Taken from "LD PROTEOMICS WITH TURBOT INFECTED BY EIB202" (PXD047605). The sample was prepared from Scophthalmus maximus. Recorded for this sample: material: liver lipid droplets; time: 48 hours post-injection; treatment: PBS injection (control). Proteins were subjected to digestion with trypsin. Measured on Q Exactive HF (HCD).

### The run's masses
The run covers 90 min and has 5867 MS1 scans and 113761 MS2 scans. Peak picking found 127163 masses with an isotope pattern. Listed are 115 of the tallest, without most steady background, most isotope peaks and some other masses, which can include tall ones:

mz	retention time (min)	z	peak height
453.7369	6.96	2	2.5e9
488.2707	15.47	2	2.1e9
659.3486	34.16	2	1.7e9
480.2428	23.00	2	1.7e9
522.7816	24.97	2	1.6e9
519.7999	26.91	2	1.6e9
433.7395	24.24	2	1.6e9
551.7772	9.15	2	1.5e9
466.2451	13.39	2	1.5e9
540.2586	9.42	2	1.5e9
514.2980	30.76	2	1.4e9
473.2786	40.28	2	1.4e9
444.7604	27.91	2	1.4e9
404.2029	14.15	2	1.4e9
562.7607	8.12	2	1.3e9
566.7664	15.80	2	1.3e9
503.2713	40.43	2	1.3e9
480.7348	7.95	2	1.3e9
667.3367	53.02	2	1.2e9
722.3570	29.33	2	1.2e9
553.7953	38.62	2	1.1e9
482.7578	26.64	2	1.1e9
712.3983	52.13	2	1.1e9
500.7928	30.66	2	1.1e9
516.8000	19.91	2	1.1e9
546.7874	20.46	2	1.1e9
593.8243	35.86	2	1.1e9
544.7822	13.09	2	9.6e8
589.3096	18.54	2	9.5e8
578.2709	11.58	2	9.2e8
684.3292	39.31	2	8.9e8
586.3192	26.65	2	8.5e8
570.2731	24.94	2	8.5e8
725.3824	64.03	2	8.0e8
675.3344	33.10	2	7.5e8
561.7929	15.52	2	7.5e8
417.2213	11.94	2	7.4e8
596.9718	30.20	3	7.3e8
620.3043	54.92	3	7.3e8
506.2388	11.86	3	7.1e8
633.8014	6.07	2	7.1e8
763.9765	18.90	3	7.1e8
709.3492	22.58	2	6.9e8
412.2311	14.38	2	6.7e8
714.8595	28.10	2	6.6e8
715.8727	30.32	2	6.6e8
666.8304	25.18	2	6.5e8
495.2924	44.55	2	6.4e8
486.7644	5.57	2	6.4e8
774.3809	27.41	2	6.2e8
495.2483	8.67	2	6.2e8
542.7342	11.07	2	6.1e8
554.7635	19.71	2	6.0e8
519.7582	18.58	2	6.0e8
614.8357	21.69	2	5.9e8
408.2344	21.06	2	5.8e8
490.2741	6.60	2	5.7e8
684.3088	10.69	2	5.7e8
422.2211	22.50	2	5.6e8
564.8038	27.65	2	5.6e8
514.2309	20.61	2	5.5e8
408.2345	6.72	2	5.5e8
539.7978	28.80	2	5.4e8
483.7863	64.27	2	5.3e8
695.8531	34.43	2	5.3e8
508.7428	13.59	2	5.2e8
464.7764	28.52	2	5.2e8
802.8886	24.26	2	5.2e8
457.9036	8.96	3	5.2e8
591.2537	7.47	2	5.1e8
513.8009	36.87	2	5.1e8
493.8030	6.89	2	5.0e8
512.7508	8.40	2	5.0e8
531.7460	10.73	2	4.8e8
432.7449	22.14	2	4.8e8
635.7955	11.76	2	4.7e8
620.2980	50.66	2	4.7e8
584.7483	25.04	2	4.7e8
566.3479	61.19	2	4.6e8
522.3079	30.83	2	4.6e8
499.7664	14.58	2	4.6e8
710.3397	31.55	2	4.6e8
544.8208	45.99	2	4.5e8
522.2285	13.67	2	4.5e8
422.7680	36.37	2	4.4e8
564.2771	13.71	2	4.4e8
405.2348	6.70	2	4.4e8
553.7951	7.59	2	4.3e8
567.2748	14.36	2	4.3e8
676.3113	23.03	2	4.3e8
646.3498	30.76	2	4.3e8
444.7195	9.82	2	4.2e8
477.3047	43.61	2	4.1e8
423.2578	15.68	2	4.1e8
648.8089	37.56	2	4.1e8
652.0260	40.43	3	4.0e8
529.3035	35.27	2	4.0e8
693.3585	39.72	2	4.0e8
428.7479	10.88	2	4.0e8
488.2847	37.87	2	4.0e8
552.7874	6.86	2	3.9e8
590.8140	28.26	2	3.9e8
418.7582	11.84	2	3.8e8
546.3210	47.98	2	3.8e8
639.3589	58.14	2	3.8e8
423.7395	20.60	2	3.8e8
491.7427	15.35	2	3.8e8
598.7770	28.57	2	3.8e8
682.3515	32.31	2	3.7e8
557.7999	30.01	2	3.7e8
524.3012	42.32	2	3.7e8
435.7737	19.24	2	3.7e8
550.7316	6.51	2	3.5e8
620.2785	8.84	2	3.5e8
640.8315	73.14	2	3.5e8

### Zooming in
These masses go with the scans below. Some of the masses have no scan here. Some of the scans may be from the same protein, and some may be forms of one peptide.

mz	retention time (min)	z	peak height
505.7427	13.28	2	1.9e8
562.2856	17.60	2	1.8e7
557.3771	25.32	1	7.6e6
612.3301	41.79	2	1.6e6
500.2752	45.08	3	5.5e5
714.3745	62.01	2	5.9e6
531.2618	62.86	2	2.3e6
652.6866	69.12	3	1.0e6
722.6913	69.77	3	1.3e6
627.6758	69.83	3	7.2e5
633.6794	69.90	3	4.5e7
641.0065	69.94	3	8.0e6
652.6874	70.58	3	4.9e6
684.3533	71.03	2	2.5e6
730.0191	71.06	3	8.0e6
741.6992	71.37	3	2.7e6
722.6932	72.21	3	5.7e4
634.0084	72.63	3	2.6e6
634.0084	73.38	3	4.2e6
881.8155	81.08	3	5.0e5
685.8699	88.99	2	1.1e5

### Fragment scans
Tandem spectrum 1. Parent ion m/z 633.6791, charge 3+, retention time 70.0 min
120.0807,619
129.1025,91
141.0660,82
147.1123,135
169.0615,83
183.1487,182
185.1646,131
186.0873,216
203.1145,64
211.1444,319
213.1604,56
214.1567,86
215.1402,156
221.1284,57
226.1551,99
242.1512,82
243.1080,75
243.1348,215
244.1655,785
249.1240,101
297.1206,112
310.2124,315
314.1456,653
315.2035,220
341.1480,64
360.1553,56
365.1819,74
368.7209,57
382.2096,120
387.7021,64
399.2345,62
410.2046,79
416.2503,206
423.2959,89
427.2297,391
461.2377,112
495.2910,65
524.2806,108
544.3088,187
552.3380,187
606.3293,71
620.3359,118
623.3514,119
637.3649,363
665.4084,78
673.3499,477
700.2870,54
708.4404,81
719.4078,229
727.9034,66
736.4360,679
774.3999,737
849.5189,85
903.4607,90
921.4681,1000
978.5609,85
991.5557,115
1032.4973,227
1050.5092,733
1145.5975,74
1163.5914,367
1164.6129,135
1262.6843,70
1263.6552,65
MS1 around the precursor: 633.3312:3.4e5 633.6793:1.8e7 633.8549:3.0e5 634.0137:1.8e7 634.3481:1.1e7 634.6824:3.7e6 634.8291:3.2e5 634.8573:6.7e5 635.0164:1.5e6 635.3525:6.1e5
Plausible peptides:
* ANQLPLVIEFTEQTAPK, 99%
Protein: Protein disulfide-isomerase (F2P81_010754, A0A6A4T1H6)
Peak labels:
ion	m/z
y_1	147.11
y_2	244.17
y_3	315.20
y_4	416.25
y_5	544.31
y_6	673.35
y_7	774.40
y_7++	387.70
y_8	921.47
y_8++	461.24
y_9	1050.51
y_10	1163.59
b_2	186.09
b_3	314.15
b_4	427.23
b_5	524.28
b_6	637.36
b_7	736.44
b_8	849.52
b_9	978.56
y_1-H2O	129.10
y_2-H2O	226.16
y_8-H2O	903.46
y_9-H2O	1032.50
y_13-H2O++	727.90
b_2-NH3	169.06
b_3-NH3	297.12
b_4-NH3	410.20
b_6-NH3	620.34
b_7-NH3	719.41
a_4	399.23
a_7	708.44
int(LP-CO)	183.15
int(LV-CO)	185.16
int(LP)	211.14
int(LV)	213.16
int(QL-CO)	214.16
int(IE-CO)	215.14
int(FT-CO)	221.13
int(QL)	242.15
int(NQ)	243.11
int(IE)	243.13
int(FT)	249.12
int(PLV)	310.21
int(LPLV)	423.30
int(PLVIE)	552.34
imm F	120.08

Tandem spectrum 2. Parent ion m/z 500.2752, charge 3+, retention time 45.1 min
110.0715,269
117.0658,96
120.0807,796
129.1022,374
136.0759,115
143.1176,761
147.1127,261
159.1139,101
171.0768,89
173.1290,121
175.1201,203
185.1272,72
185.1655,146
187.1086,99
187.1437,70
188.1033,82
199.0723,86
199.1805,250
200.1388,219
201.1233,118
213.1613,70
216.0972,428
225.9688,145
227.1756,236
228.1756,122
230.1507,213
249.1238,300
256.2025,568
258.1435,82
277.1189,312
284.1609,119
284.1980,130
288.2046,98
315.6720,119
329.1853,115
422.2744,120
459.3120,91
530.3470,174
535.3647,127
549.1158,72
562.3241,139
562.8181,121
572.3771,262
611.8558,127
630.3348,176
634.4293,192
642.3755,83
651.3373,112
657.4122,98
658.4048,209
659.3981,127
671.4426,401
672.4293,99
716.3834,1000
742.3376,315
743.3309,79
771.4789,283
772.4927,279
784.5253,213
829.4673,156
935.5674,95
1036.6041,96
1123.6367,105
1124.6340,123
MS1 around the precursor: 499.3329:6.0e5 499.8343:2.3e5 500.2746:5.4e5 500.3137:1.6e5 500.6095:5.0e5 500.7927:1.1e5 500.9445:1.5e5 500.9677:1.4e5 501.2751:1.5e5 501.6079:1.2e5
Plausible peptides:
* FEVSTDSVVLFKK, 99%
Protein: Protein disulfide-isomerase (F2P81_010754, A0A6A4T1H6)
Peak labels:
ion	m/z
y_1	147.11
y_3	422.27
y_4	535.36
y_5	634.43
y_9	1036.60
y_10	1123.64
y_10++	562.32
y_11++	611.86
b_2	277.12
y_1-H2O	129.10
a_2	249.12
imm F	120.08
y_10 isotope	1124.63

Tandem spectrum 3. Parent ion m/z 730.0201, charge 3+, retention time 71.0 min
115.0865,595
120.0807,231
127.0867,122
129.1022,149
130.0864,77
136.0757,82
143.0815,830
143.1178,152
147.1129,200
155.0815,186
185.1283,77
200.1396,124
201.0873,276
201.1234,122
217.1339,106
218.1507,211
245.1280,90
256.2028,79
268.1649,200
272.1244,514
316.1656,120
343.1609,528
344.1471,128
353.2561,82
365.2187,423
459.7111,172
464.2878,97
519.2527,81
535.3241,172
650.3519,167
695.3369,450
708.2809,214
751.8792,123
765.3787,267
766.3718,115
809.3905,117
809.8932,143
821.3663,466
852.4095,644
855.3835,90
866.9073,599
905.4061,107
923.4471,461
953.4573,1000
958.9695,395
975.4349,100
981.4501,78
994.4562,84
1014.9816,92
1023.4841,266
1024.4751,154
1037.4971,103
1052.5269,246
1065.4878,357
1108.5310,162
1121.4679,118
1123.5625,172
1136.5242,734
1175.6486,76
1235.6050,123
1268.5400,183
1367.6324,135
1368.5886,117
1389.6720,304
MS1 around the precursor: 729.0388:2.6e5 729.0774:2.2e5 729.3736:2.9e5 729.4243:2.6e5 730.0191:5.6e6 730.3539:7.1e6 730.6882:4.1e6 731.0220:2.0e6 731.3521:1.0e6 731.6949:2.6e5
Plausible peptides:
* AAEAIDDIPFAVTSDDAVFAK + a sodium ion in place of a proton (+21.982 Da) (site open), 90%
Protein: Protein disulfide-isomerase (F2P81_010754, A0A6A4T1H6)
Peak labels:
ion	m/z
y_1	147.11
y_2	218.15
y_3	365.22
y_4	464.29
y_5	535.32
y_5++	268.16
y_6	650.35
y_7	765.38
y_8	852.41
y_9	953.46
y_10	1052.53
y_11	1123.56
y_15++	809.39
y_16++	866.91
y_17++	923.45
y_18++	958.97
y_19++	1023.48
b_2	143.08
b_3	272.12
b_4	343.16
b_7	708.28
b_8	821.37
b_10	1065.49
b_11	1136.52
y_1-H2O	129.10
y_1-NH3	130.09
y_2-H2O	200.14
y_2-NH3	201.12
y_19-NH3++	1014.98
a_2	115.09
a_10	1037.50
a_11	1108.53
int(AI)	185.13
int(AE)	201.09
int(PF-CO)	217.13
int(PF)	245.13
int(PFA)	316.17
imm F	120.08
y_15++ isotope	809.89

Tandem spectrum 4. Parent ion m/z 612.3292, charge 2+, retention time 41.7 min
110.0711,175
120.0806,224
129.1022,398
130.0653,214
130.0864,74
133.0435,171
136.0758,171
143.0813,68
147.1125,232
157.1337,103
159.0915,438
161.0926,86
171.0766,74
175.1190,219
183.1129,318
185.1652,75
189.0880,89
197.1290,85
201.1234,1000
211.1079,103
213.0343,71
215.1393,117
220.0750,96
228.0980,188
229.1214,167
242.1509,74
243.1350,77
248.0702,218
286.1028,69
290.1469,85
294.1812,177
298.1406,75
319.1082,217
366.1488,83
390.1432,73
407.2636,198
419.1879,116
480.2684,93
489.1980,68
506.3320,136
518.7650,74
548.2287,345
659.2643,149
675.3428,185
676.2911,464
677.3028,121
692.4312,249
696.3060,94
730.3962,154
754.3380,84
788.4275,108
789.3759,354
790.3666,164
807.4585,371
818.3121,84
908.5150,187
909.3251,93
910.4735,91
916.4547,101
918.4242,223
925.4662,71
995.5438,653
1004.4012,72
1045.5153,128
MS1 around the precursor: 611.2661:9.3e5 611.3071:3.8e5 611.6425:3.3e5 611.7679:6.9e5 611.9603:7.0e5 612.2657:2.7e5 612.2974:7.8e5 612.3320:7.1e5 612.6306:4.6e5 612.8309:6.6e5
Plausible peptides:
* EVSTDSVVLFK, 99%
Protein: Protein disulfide-isomerase (F2P81_010754, A0A6A4T1H6)
Peak labels:
ion	m/z
y_1	147.11
y_2	294.18
y_3	407.26
y_4	506.33
y_6	692.43
y_7	807.46
y_8	908.52
y_9	995.54
b_2	229.12
y_1-H2O	129.10
y_1-NH3	130.09
b_2-H2O	211.11
b_3-H2O	298.14
a_2	201.12
imm F	120.08

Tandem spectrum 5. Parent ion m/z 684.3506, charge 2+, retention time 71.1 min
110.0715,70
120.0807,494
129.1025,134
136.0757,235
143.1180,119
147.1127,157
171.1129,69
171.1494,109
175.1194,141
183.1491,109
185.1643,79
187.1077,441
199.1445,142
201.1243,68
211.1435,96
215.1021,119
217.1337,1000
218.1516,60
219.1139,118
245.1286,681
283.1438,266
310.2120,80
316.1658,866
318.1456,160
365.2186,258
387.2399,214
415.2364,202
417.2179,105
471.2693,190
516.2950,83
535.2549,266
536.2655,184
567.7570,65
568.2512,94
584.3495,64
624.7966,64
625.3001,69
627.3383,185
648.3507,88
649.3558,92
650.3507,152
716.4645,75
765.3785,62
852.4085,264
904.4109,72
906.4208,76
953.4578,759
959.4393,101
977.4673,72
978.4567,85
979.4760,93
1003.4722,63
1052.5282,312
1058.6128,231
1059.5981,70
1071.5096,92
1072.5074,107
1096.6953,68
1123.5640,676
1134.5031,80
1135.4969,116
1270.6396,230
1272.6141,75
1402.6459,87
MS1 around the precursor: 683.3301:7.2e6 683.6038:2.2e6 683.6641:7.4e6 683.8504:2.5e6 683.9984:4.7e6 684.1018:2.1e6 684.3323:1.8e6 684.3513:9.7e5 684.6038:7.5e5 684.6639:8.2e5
Compared with scan 3, the neutral mass is about 820.35 Da lighter. Shared peaks include scan 3's y_2, y_3, y_6, y_7, y_8, y_9, y_10 and y_11. Shifted by that mass: that scan's b_10 to 245.13 (b_2 here), b_11 to 316.17 (b_3 here).
Plausible peptides:
* PFAVTSDDAVFAK, 90%
Protein: Protein disulfide-isomerase (F2P81_010754, A0A6A4T1H6)
Peak labels:
ion	m/z
y_1	147.11
y_2	218.15
y_3	365.22
y_6	650.35
y_7	765.38
y_8	852.41
y_9	953.46
y_10	1052.53
y_11	1123.56
y_12	1270.64
b_2	245.13
b_3	316.17
b_4	415.24
b_9	904.41
b_10	1003.47
y_1-H2O	129.10
y_2-NH3	201.12
a_2	217.13
a_4	387.24
int(AV-CO)	143.12
int(AV)	171.11
int(FA)	219.11
imm F	120.08

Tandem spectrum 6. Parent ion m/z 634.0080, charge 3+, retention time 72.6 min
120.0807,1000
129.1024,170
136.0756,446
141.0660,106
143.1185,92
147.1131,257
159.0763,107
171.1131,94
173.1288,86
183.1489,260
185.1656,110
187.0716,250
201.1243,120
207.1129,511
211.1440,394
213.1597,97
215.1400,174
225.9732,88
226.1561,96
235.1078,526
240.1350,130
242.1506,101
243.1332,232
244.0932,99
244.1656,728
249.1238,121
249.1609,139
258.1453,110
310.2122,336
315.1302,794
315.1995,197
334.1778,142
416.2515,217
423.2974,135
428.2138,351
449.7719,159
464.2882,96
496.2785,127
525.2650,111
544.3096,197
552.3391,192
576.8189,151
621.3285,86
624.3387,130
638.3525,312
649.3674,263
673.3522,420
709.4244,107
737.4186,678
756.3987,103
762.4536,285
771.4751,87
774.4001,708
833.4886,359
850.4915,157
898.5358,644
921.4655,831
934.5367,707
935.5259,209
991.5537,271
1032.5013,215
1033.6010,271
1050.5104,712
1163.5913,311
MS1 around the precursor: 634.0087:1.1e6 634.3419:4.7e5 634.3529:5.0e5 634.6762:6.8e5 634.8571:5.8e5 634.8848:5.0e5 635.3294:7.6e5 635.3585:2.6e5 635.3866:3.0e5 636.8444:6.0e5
Against scan 1, the neutral mass is about 0.99 Da heavier. Recurring here: scan 1's y_3, y_4, y_5, y_6, y_7, y_8, y_9 and y_10. Moved by the same mass: that scan's b_2 to 187.07, b_3 to 315.13, b_4 to 428.21, b_5 to 525.27, b_6 to 638.35.
Plausible peptides:
* AN(deam)QLPLVIEFTEQTAPK, 98%
Protein: Protein disulfide-isomerase (F2P81_010754, A0A6A4T1H6)
Peak labels:
ion	m/z
y_1	147.11
y_2	244.17
y_3	315.20
y_4	416.25
y_5	544.31
y_6	673.35
y_7	774.40
y_8	921.47
y_9	1050.51
y_10	1163.59
b_2	187.07
b_3	315.13
b_4	428.21
b_5	525.27
b_6	638.35
b_7	737.42
y_1-H2O	129.10
y_2-H2O	226.16
y_9-H2O	1032.50
b_6-NH3	621.33
a_2	159.08
a_7	709.42
int(LP-CO)	183.15
int(LV-CO)	185.17
int(LP)	211.14
int(LV)	213.16
int(IE-CO)	215.14
int(QL)	242.15
int(IE)	243.13
int(N(deam)Q)	244.09
int(FT)	249.12
int(PLV)	310.21
int(LPLV)	423.30
int(PLVIE)	552.34
imm F	120.08

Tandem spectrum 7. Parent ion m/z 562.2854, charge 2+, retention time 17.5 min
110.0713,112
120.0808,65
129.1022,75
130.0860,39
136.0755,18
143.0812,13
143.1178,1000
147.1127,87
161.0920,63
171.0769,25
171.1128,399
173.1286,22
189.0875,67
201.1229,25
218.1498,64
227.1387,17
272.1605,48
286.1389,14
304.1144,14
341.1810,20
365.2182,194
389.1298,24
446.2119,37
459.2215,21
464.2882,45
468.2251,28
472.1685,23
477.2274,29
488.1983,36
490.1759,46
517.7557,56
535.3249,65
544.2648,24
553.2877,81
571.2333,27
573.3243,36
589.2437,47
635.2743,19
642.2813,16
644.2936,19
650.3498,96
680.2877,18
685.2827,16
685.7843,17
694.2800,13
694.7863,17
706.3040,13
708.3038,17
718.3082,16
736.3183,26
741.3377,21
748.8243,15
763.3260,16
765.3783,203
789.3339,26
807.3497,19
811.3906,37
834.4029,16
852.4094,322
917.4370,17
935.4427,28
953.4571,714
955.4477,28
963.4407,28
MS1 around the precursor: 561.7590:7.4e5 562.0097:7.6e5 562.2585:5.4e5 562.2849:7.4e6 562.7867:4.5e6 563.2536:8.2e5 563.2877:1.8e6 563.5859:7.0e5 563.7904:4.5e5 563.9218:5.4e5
Compared with scan 5, the neutral mass is about 244.13 Da lighter. Recurring here: that scan's y_1, y_2, y_3, y_6, y_7, y_8 and y_9.
Plausible peptides:
* AVTSDDAVFAK, 99%
Protein: Protein disulfide-isomerase (F2P81_010754, A0A6A4T1H6)
Peak labels:
ion	m/z
y_1	147.11
y_2	218.15
y_3	365.22
y_4	464.29
y_5	535.32
y_6	650.35
y_7	765.38
y_8	852.41
y_9	953.46
y_9++	477.23
b_2	171.11
b_3	272.16
b_6	589.24
y_1-H2O	129.10
y_1-NH3	130.09
y_2-NH3	201.12
y_8-H2O	834.40
y_9-H2O	935.44
y_9-H2O++	468.23
y_10-H2O++	517.76
b_4-H2O	341.18
b_6-H2O	571.23
b_8-H2O	741.34
a_2	143.12
int(TS-CO)	161.09
int(TS-H2O)	171.08
int(TS)	189.09
int(DAV)	286.14
int(TSD)	304.11
int(SDDA)	389.13
imm F	120.08

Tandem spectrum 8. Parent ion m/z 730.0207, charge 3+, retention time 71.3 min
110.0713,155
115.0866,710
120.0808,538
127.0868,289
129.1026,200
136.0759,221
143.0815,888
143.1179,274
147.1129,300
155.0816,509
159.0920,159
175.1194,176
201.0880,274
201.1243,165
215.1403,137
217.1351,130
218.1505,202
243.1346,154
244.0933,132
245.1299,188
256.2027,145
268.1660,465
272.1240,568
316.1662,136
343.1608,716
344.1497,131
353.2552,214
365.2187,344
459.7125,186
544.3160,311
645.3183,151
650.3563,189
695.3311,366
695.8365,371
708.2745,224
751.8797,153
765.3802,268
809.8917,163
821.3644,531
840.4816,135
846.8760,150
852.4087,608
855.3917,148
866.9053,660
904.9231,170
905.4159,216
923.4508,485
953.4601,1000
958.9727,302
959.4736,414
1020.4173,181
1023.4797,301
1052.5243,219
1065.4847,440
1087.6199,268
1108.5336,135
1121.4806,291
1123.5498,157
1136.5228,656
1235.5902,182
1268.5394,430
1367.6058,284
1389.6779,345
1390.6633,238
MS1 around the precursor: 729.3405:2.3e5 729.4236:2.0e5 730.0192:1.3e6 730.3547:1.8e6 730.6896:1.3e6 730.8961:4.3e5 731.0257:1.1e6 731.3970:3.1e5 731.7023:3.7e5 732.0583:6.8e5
The same precursor as scan 3 and at about the same time. Recurring here: that scan's y_7, y_8, y_9, y_10, y_16++, y_17++, y_18++ and y_19++.
Plausible peptides:
* AAEAIDDIPFAVTSDDAVFAK with a sodium ion in place of a proton (+21.982 Da) (unlocalised), 90%
Protein: Protein disulfide-isomerase (F2P81_010754, A0A6A4T1H6)
Peak labels:
ion	m/z
y_1	147.11
y_2	218.15
y_3	365.22
y_5++	268.17
y_6	650.36
y_7	765.38
y_8	852.41
y_9	953.46
y_10	1052.52
y_16++	866.91
y_17++	923.45
y_18++	958.97
y_19++	1023.48
b_2	143.08
b_3	272.12
b_4	343.16
b_7	708.27
b_8	821.36
b_10	1065.48
b_11	1136.52
b_12	1235.59
y_1-H2O	129.10
y_2-NH3	201.12
a_2	115.09
a_11	1108.53
int(AE)	201.09
int(PF-CO)	217.14
int(PF)	245.13
int(PFA)	316.17
imm F	120.08
y_18++ isotope	959.47

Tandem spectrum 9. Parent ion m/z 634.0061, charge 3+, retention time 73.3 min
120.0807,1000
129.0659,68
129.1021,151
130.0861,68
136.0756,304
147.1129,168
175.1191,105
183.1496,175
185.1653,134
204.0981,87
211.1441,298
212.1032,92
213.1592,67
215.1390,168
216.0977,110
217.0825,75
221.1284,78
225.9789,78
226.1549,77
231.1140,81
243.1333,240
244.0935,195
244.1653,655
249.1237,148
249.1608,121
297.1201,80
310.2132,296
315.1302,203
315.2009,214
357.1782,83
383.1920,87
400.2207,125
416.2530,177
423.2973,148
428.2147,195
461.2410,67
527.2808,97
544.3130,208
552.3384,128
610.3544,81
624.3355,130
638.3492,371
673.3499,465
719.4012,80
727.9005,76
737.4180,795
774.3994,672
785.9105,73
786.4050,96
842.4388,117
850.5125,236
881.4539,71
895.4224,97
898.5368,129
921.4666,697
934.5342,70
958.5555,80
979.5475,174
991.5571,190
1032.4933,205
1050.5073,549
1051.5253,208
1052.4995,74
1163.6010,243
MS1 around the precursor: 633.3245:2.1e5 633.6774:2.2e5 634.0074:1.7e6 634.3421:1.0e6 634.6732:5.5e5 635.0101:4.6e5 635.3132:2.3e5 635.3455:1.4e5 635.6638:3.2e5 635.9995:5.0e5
Same precursor as scan 6. The peaks in common include that scan's y_3, y_4, y_5, y_6, y_7, y_8, y_9 and y_10.
Plausible peptides:
* AN(deam)QLPLVIEFTEQTAPK, 95%
Protein: Protein disulfide-isomerase (F2P81_010754, A0A6A4T1H6)
Peak labels:
ion	m/z
y_1	147.11
y_2	244.17
y_3	315.20
y_4	416.25
y_5	544.31
y_6	673.35
y_7	774.40
y_8	921.47
y_8++	461.24
y_9	1050.51
y_10	1163.60
b_3	315.13
b_4	428.21
b_6	638.35
b_7	737.42
b_8	850.51
b_9	979.55
y_1-H2O	129.10
y_1-NH3	130.09
y_2-H2O	226.15
y_5-NH3	527.28
y_9-H2O	1032.49
y_13-H2O++	727.90
b_3-H2O	297.12
b_7-H2O	719.40
a_4	400.22
a_6	610.35
int(LP-CO)	183.15
int(LV-CO)	185.17
int(LP)	211.14
int(LV)	213.16
int(IE-CO)	215.14
int(N(deam)Q-CO)	216.10
int(FT-CO)	221.13
int(FT-H2O)	231.11
int(IE)	243.13
int(N(deam)Q)	244.09
int(FT)	249.12
int(PLV)	310.21
int(N(deam)QL)	357.18
int(LPLV)	423.30
int(PLVIE)	552.34
imm F	120.08

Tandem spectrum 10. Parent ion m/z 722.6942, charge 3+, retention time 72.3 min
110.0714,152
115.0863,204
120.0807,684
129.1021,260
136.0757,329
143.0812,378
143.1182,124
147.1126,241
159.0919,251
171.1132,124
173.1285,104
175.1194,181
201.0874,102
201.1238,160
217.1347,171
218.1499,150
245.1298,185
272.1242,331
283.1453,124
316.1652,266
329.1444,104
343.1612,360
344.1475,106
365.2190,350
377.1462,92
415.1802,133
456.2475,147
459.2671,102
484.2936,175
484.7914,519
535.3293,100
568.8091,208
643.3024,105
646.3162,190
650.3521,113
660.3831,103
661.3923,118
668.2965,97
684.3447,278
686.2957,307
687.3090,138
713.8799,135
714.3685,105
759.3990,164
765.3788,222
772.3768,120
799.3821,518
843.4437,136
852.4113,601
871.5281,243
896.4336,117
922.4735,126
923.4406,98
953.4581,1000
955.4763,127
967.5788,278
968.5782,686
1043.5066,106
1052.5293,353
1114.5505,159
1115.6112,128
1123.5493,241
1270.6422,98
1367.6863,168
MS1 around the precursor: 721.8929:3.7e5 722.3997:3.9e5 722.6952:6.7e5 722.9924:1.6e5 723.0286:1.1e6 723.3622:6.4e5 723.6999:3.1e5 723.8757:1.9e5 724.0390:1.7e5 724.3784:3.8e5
Relative to scan 3, this peptide measures about 21.98 Da lighter. Recurring here: that scan's y_3, y_5, y_6, y_7, y_8, y_9, y_10 and y_11. Shifted by that mass: that scan's b_7 to 686.30, b_8 to 799.38, b_10 to 1043.51, b_11 to 1114.55.
Plausible peptides:
* AAEAIDDIPFAVTSDDAVFAK, 99%
Protein: Protein disulfide-isomerase (F2P81_010754, A0A6A4T1H6)
Peak labels:
ion	m/z
y_1	147.11
y_2	218.15
y_3	365.22
y_5	535.33
y_6	650.35
y_7	765.38
y_8	852.41
y_9	953.46
y_10	1052.53
y_11	1123.55
y_12	1270.64
y_13	1367.69
y_13++	684.34
b_2	143.08
b_3	272.12
b_4	343.16
b_5	456.25
b_7	686.30
b_8	799.38
b_9	896.43
b_10	1043.51
b_11	1114.55
y_1-H2O	129.10
y_2-NH3	201.12
b_7-H2O	668.30
a_2	115.09
int(AV-CO)	143.12
int(AV)	171.11
int(AE)	201.09
int(PF-CO)	217.13
int(PF)	245.13
int(PFA)	316.17
int(IDD)	344.15
int(AIDD)	415.18
imm F	120.08

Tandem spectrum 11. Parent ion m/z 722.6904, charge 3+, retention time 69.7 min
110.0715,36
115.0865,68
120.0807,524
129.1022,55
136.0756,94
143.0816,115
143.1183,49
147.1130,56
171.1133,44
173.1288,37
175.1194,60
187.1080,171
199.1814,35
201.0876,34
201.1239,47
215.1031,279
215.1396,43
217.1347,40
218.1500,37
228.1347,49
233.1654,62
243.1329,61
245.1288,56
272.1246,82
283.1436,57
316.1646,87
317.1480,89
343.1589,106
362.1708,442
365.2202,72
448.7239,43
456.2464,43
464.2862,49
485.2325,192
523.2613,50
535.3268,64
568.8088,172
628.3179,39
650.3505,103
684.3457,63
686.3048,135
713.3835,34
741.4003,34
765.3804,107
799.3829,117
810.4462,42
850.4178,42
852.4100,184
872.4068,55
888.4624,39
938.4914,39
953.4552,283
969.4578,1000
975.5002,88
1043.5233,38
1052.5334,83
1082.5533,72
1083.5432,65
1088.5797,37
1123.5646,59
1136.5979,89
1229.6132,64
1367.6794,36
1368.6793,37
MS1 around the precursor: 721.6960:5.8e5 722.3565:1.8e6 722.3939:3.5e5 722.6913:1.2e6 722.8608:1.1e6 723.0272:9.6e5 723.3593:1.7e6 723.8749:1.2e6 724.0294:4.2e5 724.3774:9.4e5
The same precursor as scan 10, but 3 min earlier. Recurring here: that scan's y_6, y_7, y_8, y_9, y_10, y_11, y_13 and y_13++.
Plausible peptides:
* AAEAIDDIPFAVTSDDAVFAK, 99%
Protein: Protein disulfide-isomerase (F2P81_010754, A0A6A4T1H6)
Peak labels:
ion	m/z
y_1	147.11
y_2	218.15
y_3	365.22
y_4	464.29
y_5	535.33
y_6	650.35
y_7	765.38
y_8	852.41
y_9	953.46
y_10	1052.53
y_11	1123.56
y_13	1367.68
y_13++	684.35
b_2	143.08
b_3	272.12
b_4	343.16
b_5	456.25
b_7	686.30
b_8	799.38
y_1-H2O	129.10
y_2-NH3	201.12
a_2	115.09
int(PFA)	316.16
imm F	120.08
y_13 isotope	1368.68
Looks chimeric with: DVFLPWYNAYR (2+), giving y_1 175.12, b_2 215.10, b_3 362.17, y_4 523.26, y_6 872.41, y_7 969.46, y_9 1229.61

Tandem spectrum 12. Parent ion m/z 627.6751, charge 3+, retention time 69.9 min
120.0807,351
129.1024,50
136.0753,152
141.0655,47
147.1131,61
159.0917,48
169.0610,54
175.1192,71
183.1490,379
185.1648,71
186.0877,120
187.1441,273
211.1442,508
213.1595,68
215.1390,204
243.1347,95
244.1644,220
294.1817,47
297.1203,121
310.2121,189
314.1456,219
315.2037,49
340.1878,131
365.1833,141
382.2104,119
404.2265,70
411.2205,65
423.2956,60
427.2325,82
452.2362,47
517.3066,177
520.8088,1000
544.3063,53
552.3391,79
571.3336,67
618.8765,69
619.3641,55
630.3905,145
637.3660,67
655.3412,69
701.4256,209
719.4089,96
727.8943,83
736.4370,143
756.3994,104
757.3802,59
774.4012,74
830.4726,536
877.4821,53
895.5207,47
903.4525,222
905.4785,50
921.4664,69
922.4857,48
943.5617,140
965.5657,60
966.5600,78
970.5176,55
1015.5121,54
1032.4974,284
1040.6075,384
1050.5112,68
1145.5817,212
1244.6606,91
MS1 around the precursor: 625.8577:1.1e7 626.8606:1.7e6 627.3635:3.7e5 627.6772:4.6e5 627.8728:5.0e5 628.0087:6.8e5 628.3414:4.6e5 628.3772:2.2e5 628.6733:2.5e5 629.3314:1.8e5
Plausible peptides: no confident match

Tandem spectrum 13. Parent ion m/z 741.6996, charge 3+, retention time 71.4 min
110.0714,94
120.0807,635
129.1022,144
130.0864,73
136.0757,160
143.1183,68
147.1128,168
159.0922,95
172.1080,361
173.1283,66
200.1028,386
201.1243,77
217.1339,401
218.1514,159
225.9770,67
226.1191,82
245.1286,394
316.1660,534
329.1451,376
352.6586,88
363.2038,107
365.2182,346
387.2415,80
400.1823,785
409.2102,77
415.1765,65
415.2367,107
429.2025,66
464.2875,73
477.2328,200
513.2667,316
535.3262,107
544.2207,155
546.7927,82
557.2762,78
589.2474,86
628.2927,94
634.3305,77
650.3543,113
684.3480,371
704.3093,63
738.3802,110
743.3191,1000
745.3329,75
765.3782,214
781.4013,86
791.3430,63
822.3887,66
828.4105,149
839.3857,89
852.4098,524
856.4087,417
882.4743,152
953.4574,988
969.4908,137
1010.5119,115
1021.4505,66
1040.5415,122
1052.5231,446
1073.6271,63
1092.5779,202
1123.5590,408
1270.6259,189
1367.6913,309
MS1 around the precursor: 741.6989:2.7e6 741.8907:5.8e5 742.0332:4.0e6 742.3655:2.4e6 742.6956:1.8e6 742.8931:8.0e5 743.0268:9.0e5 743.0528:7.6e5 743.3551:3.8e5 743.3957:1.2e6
Relative to scan 10, this peptide measures about 57.02 Da heavier. Recurring here: scan 10's y_5, y_6, y_7, y_8, y_10, y_11, y_13 and y_13++. Moved by the same mass: that scan's b_2 to 200.10, b_3 to 329.15, b_4 to 400.18, b_5 to 513.27, b_7 to 743.32.
Plausible peptides:
* (cam)-AAEAIDDIPFAVTSDDAVFAK, 70%
* something else, 30%
Protein: Protein disulfide-isomerase (F2P81_010754, A0A6A4T1H6), if the peptide is right
Peak labels:
ion	m/z
y_1	147.11
y_2	218.15
y_3	365.22
y_4	464.29
y_5	535.33
y_6	650.35
y_7	765.38
y_8	852.41
y_9++	477.23
y_10	1052.52
y_11	1123.56
y_13	1367.69
y_13++	684.35
b_2	200.10
b_3	329.15
b_4	400.18
b_5	513.27
b_6	628.29
b_7	743.32
b_8	856.41
b_9	953.46
b_12	1270.63
y_1-H2O	129.10
y_1-NH3	130.09
y_2-NH3	201.12
a_2	172.11
a_8	828.41
int(PF-CO)	217.13
int(PF)	245.13
int(PFA)	316.17
int(PFAV)	415.24
imm F	120.08

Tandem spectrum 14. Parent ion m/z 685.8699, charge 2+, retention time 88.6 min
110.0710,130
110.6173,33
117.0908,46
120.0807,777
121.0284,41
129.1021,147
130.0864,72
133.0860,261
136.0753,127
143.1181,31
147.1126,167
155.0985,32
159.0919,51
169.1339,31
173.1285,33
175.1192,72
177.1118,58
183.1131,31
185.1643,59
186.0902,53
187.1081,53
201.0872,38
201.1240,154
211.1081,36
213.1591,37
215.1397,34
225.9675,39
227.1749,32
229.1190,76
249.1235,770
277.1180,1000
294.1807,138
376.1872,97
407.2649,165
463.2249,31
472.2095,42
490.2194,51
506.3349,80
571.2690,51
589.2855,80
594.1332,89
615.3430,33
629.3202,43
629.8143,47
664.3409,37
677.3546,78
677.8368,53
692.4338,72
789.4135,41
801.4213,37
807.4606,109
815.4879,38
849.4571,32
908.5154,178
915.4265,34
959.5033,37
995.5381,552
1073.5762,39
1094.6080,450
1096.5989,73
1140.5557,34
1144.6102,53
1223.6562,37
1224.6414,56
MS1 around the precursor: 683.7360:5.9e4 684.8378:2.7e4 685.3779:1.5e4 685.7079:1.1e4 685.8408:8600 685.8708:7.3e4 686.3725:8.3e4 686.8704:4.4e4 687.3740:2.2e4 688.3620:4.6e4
Relative to scan 2, this peptide measures about 128.08 Da lighter. Shared peaks include scan 2's b_2 and y_1. Moved by the same mass: scan 2's y_9 to 908.52 (y_8 here), y_10 to 995.54 (y_9 here).
Plausible peptides:
* FEVSTDSVVLFK, 90%
Protein: Protein disulfide-isomerase (F2P81_010754, A0A6A4T1H6)
Peak labels:
ion	m/z
y_1	147.11
y_2	294.18
y_3	407.26
y_4	506.33
y_6	692.43
y_7	807.46
y_8	908.52
y_9	995.54
y_10	1094.61
y_11	1223.66
b_2	277.12
b_3	376.19
y_1-H2O	129.10
y_1-NH3	130.09
a_2	249.12
p-NH3++	677.35
int(VL-CO)	185.16
int(VS)	187.11
int(EV-CO)	201.12
int(EV-H2O)	211.11
int(VL)	213.16
int(EV)	229.12
imm F	120.08

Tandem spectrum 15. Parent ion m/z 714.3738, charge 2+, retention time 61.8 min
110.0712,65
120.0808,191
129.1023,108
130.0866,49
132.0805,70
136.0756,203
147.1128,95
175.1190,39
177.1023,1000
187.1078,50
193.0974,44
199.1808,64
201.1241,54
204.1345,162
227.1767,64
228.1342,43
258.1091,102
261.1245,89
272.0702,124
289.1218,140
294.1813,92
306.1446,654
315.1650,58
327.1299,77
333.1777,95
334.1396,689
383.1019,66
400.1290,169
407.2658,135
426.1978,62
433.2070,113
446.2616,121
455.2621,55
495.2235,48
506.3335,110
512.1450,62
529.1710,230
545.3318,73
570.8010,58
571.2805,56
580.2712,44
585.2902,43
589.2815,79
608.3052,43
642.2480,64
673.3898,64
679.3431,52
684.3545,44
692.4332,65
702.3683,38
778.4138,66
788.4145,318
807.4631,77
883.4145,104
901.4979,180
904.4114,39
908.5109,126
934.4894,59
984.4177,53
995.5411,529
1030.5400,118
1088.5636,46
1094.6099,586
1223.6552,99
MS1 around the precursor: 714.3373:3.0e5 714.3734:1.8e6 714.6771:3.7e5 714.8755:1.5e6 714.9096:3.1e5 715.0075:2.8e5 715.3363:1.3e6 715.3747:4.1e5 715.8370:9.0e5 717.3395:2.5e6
Compared with scan 14, the neutral mass is about 57.01 Da heavier. The peaks in common include scan 14's y_3, y_4, y_6, y_7, y_8, y_9, y_10 and y_11.
Plausible peptides:
* (cam)-FEVSTDSVVLFK, 80%
* something else, 20%
Protein: Protein disulfide-isomerase (F2P81_010754, A0A6A4T1H6), if the peptide is right
Peak labels:
ion	m/z
y_1	147.11
y_2	294.18
y_3	407.27
y_4	506.33
y_6	692.43
y_7	807.46
y_8	908.51
y_9	995.54
y_10	1094.61
y_11	1223.66
b_2	334.14
b_3	433.21
y_1-H2O	129.10
y_1-NH3	130.09
b_8-H2O	904.41
a_1	177.10
a_2	306.14
int(VS)	187.11
imm F	120.08

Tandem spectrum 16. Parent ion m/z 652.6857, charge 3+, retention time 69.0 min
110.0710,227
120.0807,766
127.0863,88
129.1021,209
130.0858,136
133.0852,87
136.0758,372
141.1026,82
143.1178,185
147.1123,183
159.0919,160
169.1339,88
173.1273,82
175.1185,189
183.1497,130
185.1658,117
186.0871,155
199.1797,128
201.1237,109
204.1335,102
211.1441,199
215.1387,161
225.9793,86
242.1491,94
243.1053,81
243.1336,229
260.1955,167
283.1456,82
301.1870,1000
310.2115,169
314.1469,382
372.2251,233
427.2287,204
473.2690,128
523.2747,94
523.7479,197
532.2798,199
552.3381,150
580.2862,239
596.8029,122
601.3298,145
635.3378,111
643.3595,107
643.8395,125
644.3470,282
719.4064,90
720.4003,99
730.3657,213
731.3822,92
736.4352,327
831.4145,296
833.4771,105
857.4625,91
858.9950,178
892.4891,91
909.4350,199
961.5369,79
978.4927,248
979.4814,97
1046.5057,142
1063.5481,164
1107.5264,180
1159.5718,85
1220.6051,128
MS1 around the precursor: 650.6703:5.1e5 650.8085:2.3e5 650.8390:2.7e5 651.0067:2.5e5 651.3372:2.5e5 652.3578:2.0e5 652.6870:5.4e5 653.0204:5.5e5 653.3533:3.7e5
Plausible peptides: no confident match

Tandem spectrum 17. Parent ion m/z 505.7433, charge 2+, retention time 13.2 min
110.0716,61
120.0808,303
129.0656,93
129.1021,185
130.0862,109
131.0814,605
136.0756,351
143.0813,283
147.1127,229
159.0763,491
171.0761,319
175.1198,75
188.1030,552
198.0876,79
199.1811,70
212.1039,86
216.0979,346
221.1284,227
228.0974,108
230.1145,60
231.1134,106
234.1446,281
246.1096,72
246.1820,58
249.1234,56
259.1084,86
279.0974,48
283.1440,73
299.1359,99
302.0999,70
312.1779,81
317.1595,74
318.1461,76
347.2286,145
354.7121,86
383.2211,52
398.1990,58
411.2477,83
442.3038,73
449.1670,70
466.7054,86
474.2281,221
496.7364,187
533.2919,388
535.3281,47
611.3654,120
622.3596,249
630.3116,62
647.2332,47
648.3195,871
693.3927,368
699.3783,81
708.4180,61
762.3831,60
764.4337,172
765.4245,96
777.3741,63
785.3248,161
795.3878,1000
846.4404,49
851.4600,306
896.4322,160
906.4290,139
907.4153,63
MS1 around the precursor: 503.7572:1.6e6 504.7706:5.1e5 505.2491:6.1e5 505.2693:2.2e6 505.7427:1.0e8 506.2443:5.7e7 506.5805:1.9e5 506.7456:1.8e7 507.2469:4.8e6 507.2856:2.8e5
Plausible peptides:
* NTFDGELSK, 99%
Protein: Protein disulfide-isomerase (F2P81_010754, A0A6A4T1H6)
Peak labels:
ion	m/z
y_1	147.11
y_2	234.14
y_3	347.23
y_5	533.29
y_6	648.32
y_7	795.39
y_7++	398.20
y_8	896.43
b_2	216.10
y_1-H2O	129.10
y_1-NH3	130.09
y_6-H2O	630.31
y_7-H2O	777.37
b_2-H2O	198.09
b_6-NH3	647.23
a_2	188.10
p-H2O++	496.74
int(TF-CO)	221.13
int(TF-H2O)	231.11
int(TF)	249.12
int(DGE)	302.10
int(FDGE)	449.17
imm F	120.08
Looks chimeric with: SASAASAAFVK (2+), giving b_2 159.08, b_3 246.11, y_2 246.18, y_6 622.36, y_7 693.39, y_8 764.43, y_9 851.46

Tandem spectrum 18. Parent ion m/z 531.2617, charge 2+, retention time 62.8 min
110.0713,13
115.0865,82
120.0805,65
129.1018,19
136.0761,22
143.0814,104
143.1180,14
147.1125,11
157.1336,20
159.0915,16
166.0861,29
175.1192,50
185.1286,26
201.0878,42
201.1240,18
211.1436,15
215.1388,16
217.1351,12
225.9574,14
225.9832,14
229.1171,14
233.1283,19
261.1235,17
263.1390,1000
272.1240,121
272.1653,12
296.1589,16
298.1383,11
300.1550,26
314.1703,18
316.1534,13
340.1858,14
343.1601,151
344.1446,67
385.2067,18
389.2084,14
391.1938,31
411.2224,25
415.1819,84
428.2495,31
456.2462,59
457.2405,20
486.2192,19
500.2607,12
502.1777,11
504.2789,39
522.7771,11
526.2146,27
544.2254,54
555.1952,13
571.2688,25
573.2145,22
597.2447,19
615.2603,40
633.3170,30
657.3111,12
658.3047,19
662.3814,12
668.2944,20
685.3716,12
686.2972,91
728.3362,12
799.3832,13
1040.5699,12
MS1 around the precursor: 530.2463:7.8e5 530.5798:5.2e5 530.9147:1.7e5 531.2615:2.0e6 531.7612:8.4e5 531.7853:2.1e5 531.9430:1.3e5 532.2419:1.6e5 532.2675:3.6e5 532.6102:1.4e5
Against scan 11, this peptide measures about 1104.54 Da lighter. Shared peaks include that scan's b_2, b_3, b_4, b_5, b_7 and b_8. Shifted by that mass: scan 11's y_13 to 263.14 (y_2 here).
Plausible peptides:
* AAEAIDDIPF, 99%
Protein: Protein disulfide-isomerase (F2P81_010754, A0A6A4T1H6)
Peak labels:
ion	m/z
y_1	166.09
y_2	263.14
b_2	143.08
b_3	272.12
b_4	343.16
b_5	456.25
b_6	571.27
b_7	686.30
b_8	799.38
b_7-H2O	668.29
a_2	115.09
a_5	428.25
a_7	658.30
int(AI-CO)	157.13
int(AI)	185.13
int(AE)	201.09
int(ID-CO)	201.12
int(IP)	211.14
int(ID)	229.12
int(EAI-H2O)	296.16
int(AID)	300.16
int(EAI)	314.17
int(IDD)	344.14
int(AEAI)	385.21
int(AIDD)	415.18
imm F	120.08

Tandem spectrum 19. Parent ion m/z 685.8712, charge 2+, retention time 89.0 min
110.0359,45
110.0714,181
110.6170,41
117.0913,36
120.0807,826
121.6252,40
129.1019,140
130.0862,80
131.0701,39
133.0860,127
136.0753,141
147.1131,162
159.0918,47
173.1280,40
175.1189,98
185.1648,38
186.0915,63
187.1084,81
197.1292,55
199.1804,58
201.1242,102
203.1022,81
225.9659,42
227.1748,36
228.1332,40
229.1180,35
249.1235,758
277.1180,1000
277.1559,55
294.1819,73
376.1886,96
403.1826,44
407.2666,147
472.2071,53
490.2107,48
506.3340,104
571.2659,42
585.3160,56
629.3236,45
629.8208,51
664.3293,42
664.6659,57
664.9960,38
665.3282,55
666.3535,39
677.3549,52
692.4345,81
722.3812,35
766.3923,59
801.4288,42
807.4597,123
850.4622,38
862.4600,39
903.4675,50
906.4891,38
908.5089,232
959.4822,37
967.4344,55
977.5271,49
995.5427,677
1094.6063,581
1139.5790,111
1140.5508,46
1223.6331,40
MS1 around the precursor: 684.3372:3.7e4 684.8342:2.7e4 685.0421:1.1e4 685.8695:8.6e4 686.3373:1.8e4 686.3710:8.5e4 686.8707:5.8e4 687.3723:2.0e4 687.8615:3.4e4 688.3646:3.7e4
The same precursor as scan 14 and at about the same time. Recurring here: scan 14's y_2, y_3, y_4, y_6, y_7, y_8, y_9 and y_10.
Plausible peptides:
* FEVSTDSVVLFK, 90%
Protein: Protein disulfide-isomerase (F2P81_010754, A0A6A4T1H6)
Peak labels:
ion	m/z
y_1	147.11
y_2	294.18
y_3	407.27
y_4	506.33
y_6	692.43
y_7	807.46
y_8	908.51
y_9	995.54
y_10	1094.61
b_2	277.12
b_3	376.19
y_1-H2O	129.10
y_1-NH3	130.09
y_2-NH3	277.16
y_9-H2O	977.53
a_2	249.12
p-NH3++	677.35
int(VS)	187.11
int(EV-CO)	201.12
int(EV)	229.12
int(VSTD)	403.18
imm F	120.08

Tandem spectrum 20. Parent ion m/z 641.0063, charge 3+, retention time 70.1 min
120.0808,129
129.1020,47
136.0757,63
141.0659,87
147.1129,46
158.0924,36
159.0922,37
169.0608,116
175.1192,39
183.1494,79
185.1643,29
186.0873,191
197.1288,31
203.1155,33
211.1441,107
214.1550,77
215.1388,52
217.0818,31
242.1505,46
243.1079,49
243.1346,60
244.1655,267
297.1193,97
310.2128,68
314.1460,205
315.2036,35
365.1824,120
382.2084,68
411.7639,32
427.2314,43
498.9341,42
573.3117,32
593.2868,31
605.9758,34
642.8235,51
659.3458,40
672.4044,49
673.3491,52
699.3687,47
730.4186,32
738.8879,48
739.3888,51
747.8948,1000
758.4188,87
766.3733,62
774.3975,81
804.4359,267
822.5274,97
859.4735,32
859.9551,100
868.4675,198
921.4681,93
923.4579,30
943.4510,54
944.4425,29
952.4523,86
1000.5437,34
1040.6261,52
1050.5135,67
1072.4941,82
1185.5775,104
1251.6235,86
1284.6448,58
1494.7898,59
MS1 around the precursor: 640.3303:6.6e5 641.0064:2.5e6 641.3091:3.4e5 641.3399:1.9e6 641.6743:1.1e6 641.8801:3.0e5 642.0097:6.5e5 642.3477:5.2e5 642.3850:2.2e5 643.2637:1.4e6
Relative to scan 1, this peptide measures about 21.98 Da heavier. Recurring here: that scan's b_3, b_4, y_1, y_2, y_3, y_6, y_7 and y_8. Shifted by that mass: scan 1's b_9 to 1000.54, y_9 to 1072.49, y_10 to 1185.58.
Plausible peptides:
* ANQLPLVIEFTEQTAPK with a sodium ion in place of a proton (+21.982 Da) (unlocalised), 90%
Protein: Protein disulfide-isomerase (F2P81_010754, A0A6A4T1H6)
Peak labels:
ion	m/z
y_1	147.11
y_2	244.17
y_3	315.20
y_6	673.35
y_7	774.40
y_8	921.47
y_9	1072.49
y_10	1185.58
y_10++	593.29
y_11	1284.64
y_11++	642.82
y_12++	699.37
y_13	1494.79
y_13++	747.89
y_14++	804.44
y_15++	868.47
b_2	186.09
b_3	314.15
b_4	427.23
b_9	1000.54
y_1-H2O	129.10
y_13-H2O++	738.89
y_15-NH3++	859.96
b_2-NH3	169.06
b_3-NH3	297.12
a_2	158.09
int(LP-CO)	183.15
int(LP)	211.14
int(QL-CO)	214.16
int(QL)	242.15
int(NQ)	243.11
int(PLV)	310.21
imm F	120.08
y_13-H2O++ isotope	739.39

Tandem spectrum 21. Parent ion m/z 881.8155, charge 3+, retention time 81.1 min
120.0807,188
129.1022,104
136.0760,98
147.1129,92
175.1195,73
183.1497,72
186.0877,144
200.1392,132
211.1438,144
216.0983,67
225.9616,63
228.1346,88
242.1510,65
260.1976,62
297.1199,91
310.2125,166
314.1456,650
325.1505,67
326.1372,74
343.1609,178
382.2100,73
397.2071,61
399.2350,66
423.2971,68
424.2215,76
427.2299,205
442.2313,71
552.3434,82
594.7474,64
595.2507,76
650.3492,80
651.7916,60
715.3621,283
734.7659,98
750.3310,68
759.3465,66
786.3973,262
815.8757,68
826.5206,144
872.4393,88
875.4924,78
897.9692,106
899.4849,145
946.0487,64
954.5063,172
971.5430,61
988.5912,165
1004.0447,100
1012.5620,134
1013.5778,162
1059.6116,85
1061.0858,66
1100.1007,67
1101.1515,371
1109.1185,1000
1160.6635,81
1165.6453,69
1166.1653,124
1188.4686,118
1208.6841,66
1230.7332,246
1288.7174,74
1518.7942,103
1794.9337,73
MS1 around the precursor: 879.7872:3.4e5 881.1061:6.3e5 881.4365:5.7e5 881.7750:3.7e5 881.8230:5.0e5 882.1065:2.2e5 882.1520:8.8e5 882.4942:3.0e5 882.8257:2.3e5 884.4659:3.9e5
Compared with scan 1, this peptide measures about 744.41 Da heavier. Recurring here: scan 1's b_2, b_3, b_4 and y_1. Shifted by that mass: scan 1's y_2 to 988.59 (y_9 here), y_3 to 1059.61 (y_10 here), y_4 to 1160.66 (y_11 here), y_5 to 1288.72 (y_12 here), y_7 to 1518.79 (y_14 here).
Plausible peptides:
* ANQLPLVIEFTEQTAPKIFGGEIK, 99%
Protein: Protein disulfide-isomerase (F2P81_010754, A0A6A4T1H6)
Peak labels:
ion	m/z
y_1	147.11
y_2	260.20
y_6	650.35
y_9	988.59
y_10	1059.61
y_11	1160.66
y_12	1288.72
y_14	1518.79
y_16	1794.93
y_16++	897.97
y_17++	954.51
y_18++	1004.04
y_20++	1109.12
y_21++	1165.65
b_2	186.09
b_3	314.15
b_4	427.23
y_1-H2O	129.10
y_9-NH3	971.54
y_20-H2O++	1100.10
b_3-NH3	297.12
b_11-H2O	1208.68
a_4	399.24
int(LP-CO)	183.15
int(LP)	211.14
int(QL)	242.15
int(PLV)	310.21
int(LPLV)	423.30
int(PLVIE)	552.34
imm F	120.08
Looks chimeric with: DDHSFGLDTEALSQILLAPEVQDK (3+), giving y_6 715.36, y_7 786.40, y_8 899.48, y_9 1012.56

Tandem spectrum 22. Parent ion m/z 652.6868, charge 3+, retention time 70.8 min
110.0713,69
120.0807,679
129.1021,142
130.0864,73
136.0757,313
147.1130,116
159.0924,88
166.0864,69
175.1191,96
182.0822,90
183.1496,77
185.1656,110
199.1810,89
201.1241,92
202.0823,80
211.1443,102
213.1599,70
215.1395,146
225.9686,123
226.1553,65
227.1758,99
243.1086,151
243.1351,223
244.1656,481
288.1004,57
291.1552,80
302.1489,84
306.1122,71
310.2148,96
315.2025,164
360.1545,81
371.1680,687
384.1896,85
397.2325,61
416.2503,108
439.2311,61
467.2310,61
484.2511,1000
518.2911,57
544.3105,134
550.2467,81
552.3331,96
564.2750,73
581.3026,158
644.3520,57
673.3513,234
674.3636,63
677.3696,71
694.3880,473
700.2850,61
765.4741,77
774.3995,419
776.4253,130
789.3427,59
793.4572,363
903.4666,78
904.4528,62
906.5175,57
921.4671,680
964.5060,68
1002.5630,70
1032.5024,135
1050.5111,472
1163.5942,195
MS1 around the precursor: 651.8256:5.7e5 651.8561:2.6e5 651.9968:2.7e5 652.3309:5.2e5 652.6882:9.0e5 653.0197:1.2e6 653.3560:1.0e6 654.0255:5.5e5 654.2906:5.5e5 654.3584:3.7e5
Compared with scan 1, this peptide measures about 57.02 Da heavier. Recurring here: that scan's y_3, y_4, y_5, y_6, y_7, y_8, y_9 and y_10. Shifted by that mass: that scan's b_2 to 243.11, b_3 to 371.17, b_4 to 484.25, b_5 to 581.30, b_6 to 694.39.
Plausible peptides:
* (cam)-ANQLPLVIEFTEQTAPK, 70%
* something else, 30%
Protein: Protein disulfide-isomerase (F2P81_010754, A0A6A4T1H6), if the peptide is right
Peak labels:
ion	m/z
y_1	147.11
y_2	244.17
y_3	315.20
y_4	416.25
y_5	544.31
y_6	673.35
y_7	774.40
y_8	921.47
y_9	1050.51
y_10	1163.59
b_2	243.11
b_3	371.17
b_4	484.25
b_5	581.30
b_6	694.39
b_7	793.46
y_1-H2O	129.10
y_1-NH3	130.09
y_2-H2O	226.16
y_9-H2O	1032.50
b_5-NH3	564.28
b_7-NH3	776.43
int(LP-CO)	183.15
int(LV-CO)	185.17
int(LP)	211.14
int(LV)	213.16
int(IE-CO)	215.14
int(IE)	243.14
int(PLV)	310.21
imm F	120.08

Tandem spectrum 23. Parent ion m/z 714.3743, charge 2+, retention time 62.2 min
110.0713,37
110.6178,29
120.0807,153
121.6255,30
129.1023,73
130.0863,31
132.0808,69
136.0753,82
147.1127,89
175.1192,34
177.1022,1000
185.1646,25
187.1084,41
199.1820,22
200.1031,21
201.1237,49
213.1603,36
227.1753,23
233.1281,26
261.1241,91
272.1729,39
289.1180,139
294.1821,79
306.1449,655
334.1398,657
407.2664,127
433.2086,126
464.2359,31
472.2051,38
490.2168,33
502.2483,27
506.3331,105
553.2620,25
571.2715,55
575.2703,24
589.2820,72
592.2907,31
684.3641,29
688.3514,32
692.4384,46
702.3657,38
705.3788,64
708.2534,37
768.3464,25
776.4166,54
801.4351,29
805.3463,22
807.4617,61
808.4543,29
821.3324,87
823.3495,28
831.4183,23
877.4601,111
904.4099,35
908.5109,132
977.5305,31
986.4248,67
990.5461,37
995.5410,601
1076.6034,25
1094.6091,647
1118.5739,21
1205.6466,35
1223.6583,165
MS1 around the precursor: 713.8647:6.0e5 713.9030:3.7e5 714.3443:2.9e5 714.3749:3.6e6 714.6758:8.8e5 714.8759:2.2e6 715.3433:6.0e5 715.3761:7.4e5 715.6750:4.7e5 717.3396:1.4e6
Compared with scan 19, the neutral mass is about 57.01 Da heavier. Recurring here: scan 19's y_2, y_3, y_4, y_6, y_7, y_8, y_9 and y_10.
Plausible peptides:
* (cam)-FEVSTDSVVLFK, 80%
* something else, 20%
Protein: Protein disulfide-isomerase (F2P81_010754, A0A6A4T1H6), if the peptide is right
Peak labels:
ion	m/z
y_1	147.11
y_2	294.18
y_3	407.27
y_4	506.33
y_6	692.44
y_7	807.46
y_8	908.51
y_9	995.54
y_10	1094.61
y_11	1223.66
b_2	334.14
b_3	433.21
b_7	823.35
y_1-H2O	129.10
y_1-NH3	130.09
y_9-H2O	977.53
y_10-H2O	1076.60
y_11-H2O	1205.65
b_8-H2O	904.41
a_1	177.10
a_2	306.14
int(VL-CO)	185.16
int(VS)	187.11
int(VL)	213.16
imm F	120.08

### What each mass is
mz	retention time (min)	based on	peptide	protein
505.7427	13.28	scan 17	NTFDGELSK	Protein disulfide-isomerase (A0A6A4T1H6)
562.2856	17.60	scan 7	AVTSDDAVFAK	Protein disulfide-isomerase (A0A6A4T1H6)
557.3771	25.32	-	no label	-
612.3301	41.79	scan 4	EVSTDSVVLFK	Protein disulfide-isomerase (A0A6A4T1H6)
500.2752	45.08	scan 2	FEVSTDSVVLFKK	Protein disulfide-isomerase (A0A6A4T1H6)
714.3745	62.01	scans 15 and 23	(cam)-FEVSTDSVVLFK (uncertain)	Protein disulfide-isomerase (A0A6A4T1H6), if the peptide is right
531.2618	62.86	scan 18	AAEAIDDIPF	Protein disulfide-isomerase (A0A6A4T1H6)
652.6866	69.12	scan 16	no label	-
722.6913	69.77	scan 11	AAEAIDDIPFAVTSDDAVFAK	Protein disulfide-isomerase (A0A6A4T1H6)
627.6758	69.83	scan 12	no label	-
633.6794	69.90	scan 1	ANQLPLVIEFTEQTAPK	Protein disulfide-isomerase (A0A6A4T1H6)
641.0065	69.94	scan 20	ANQLPLVIEFTEQTAPK with a sodium ion in place of a proton (+21.982 Da) (unlocalised)	Protein disulfide-isomerase (A0A6A4T1H6)
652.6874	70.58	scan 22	(cam)-ANQLPLVIEFTEQTAPK (uncertain)	Protein disulfide-isomerase (A0A6A4T1H6), if the peptide is right
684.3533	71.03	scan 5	PFAVTSDDAVFAK	Protein disulfide-isomerase (A0A6A4T1H6)
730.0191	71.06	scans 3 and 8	AAEAIDDIPFAVTSDDAVFAK and a sodium ion in place of a proton (+21.982 Da), position not fixed by the fragments	Protein disulfide-isomerase (A0A6A4T1H6)
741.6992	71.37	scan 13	(cam)-AAEAIDDIPFAVTSDDAVFAK (uncertain)	Protein disulfide-isomerase (A0A6A4T1H6), if the peptide is right
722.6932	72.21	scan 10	AAEAIDDIPFAVTSDDAVFAK	Protein disulfide-isomerase (A0A6A4T1H6)
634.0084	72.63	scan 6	AN(deam)QLPLVIEFTEQTAPK	Protein disulfide-isomerase (A0A6A4T1H6)
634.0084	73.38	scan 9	AN(deam)QLPLVIEFTEQTAPK	Protein disulfide-isomerase (A0A6A4T1H6)
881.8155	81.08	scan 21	ANQLPLVIEFTEQTAPKIFGGEIK	Protein disulfide-isomerase (A0A6A4T1H6)
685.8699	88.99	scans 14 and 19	FEVSTDSVVLFK	Protein disulfide-isomerase (A0A6A4T1H6)

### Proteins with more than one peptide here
- Scans 1, 2, 3, 4, 5, 6, 7, 8, 9, 10, 11, 14, 17, 18, 19, 20 and 21: 10 peptides of Protein disulfide-isomerase (F2P81_010754, A0A6A4T1H6). These scans cover residues 173-206, 212-220 and 229-252 of its 693 residues. Scans 13, 15, 22 and 23 may belong here too.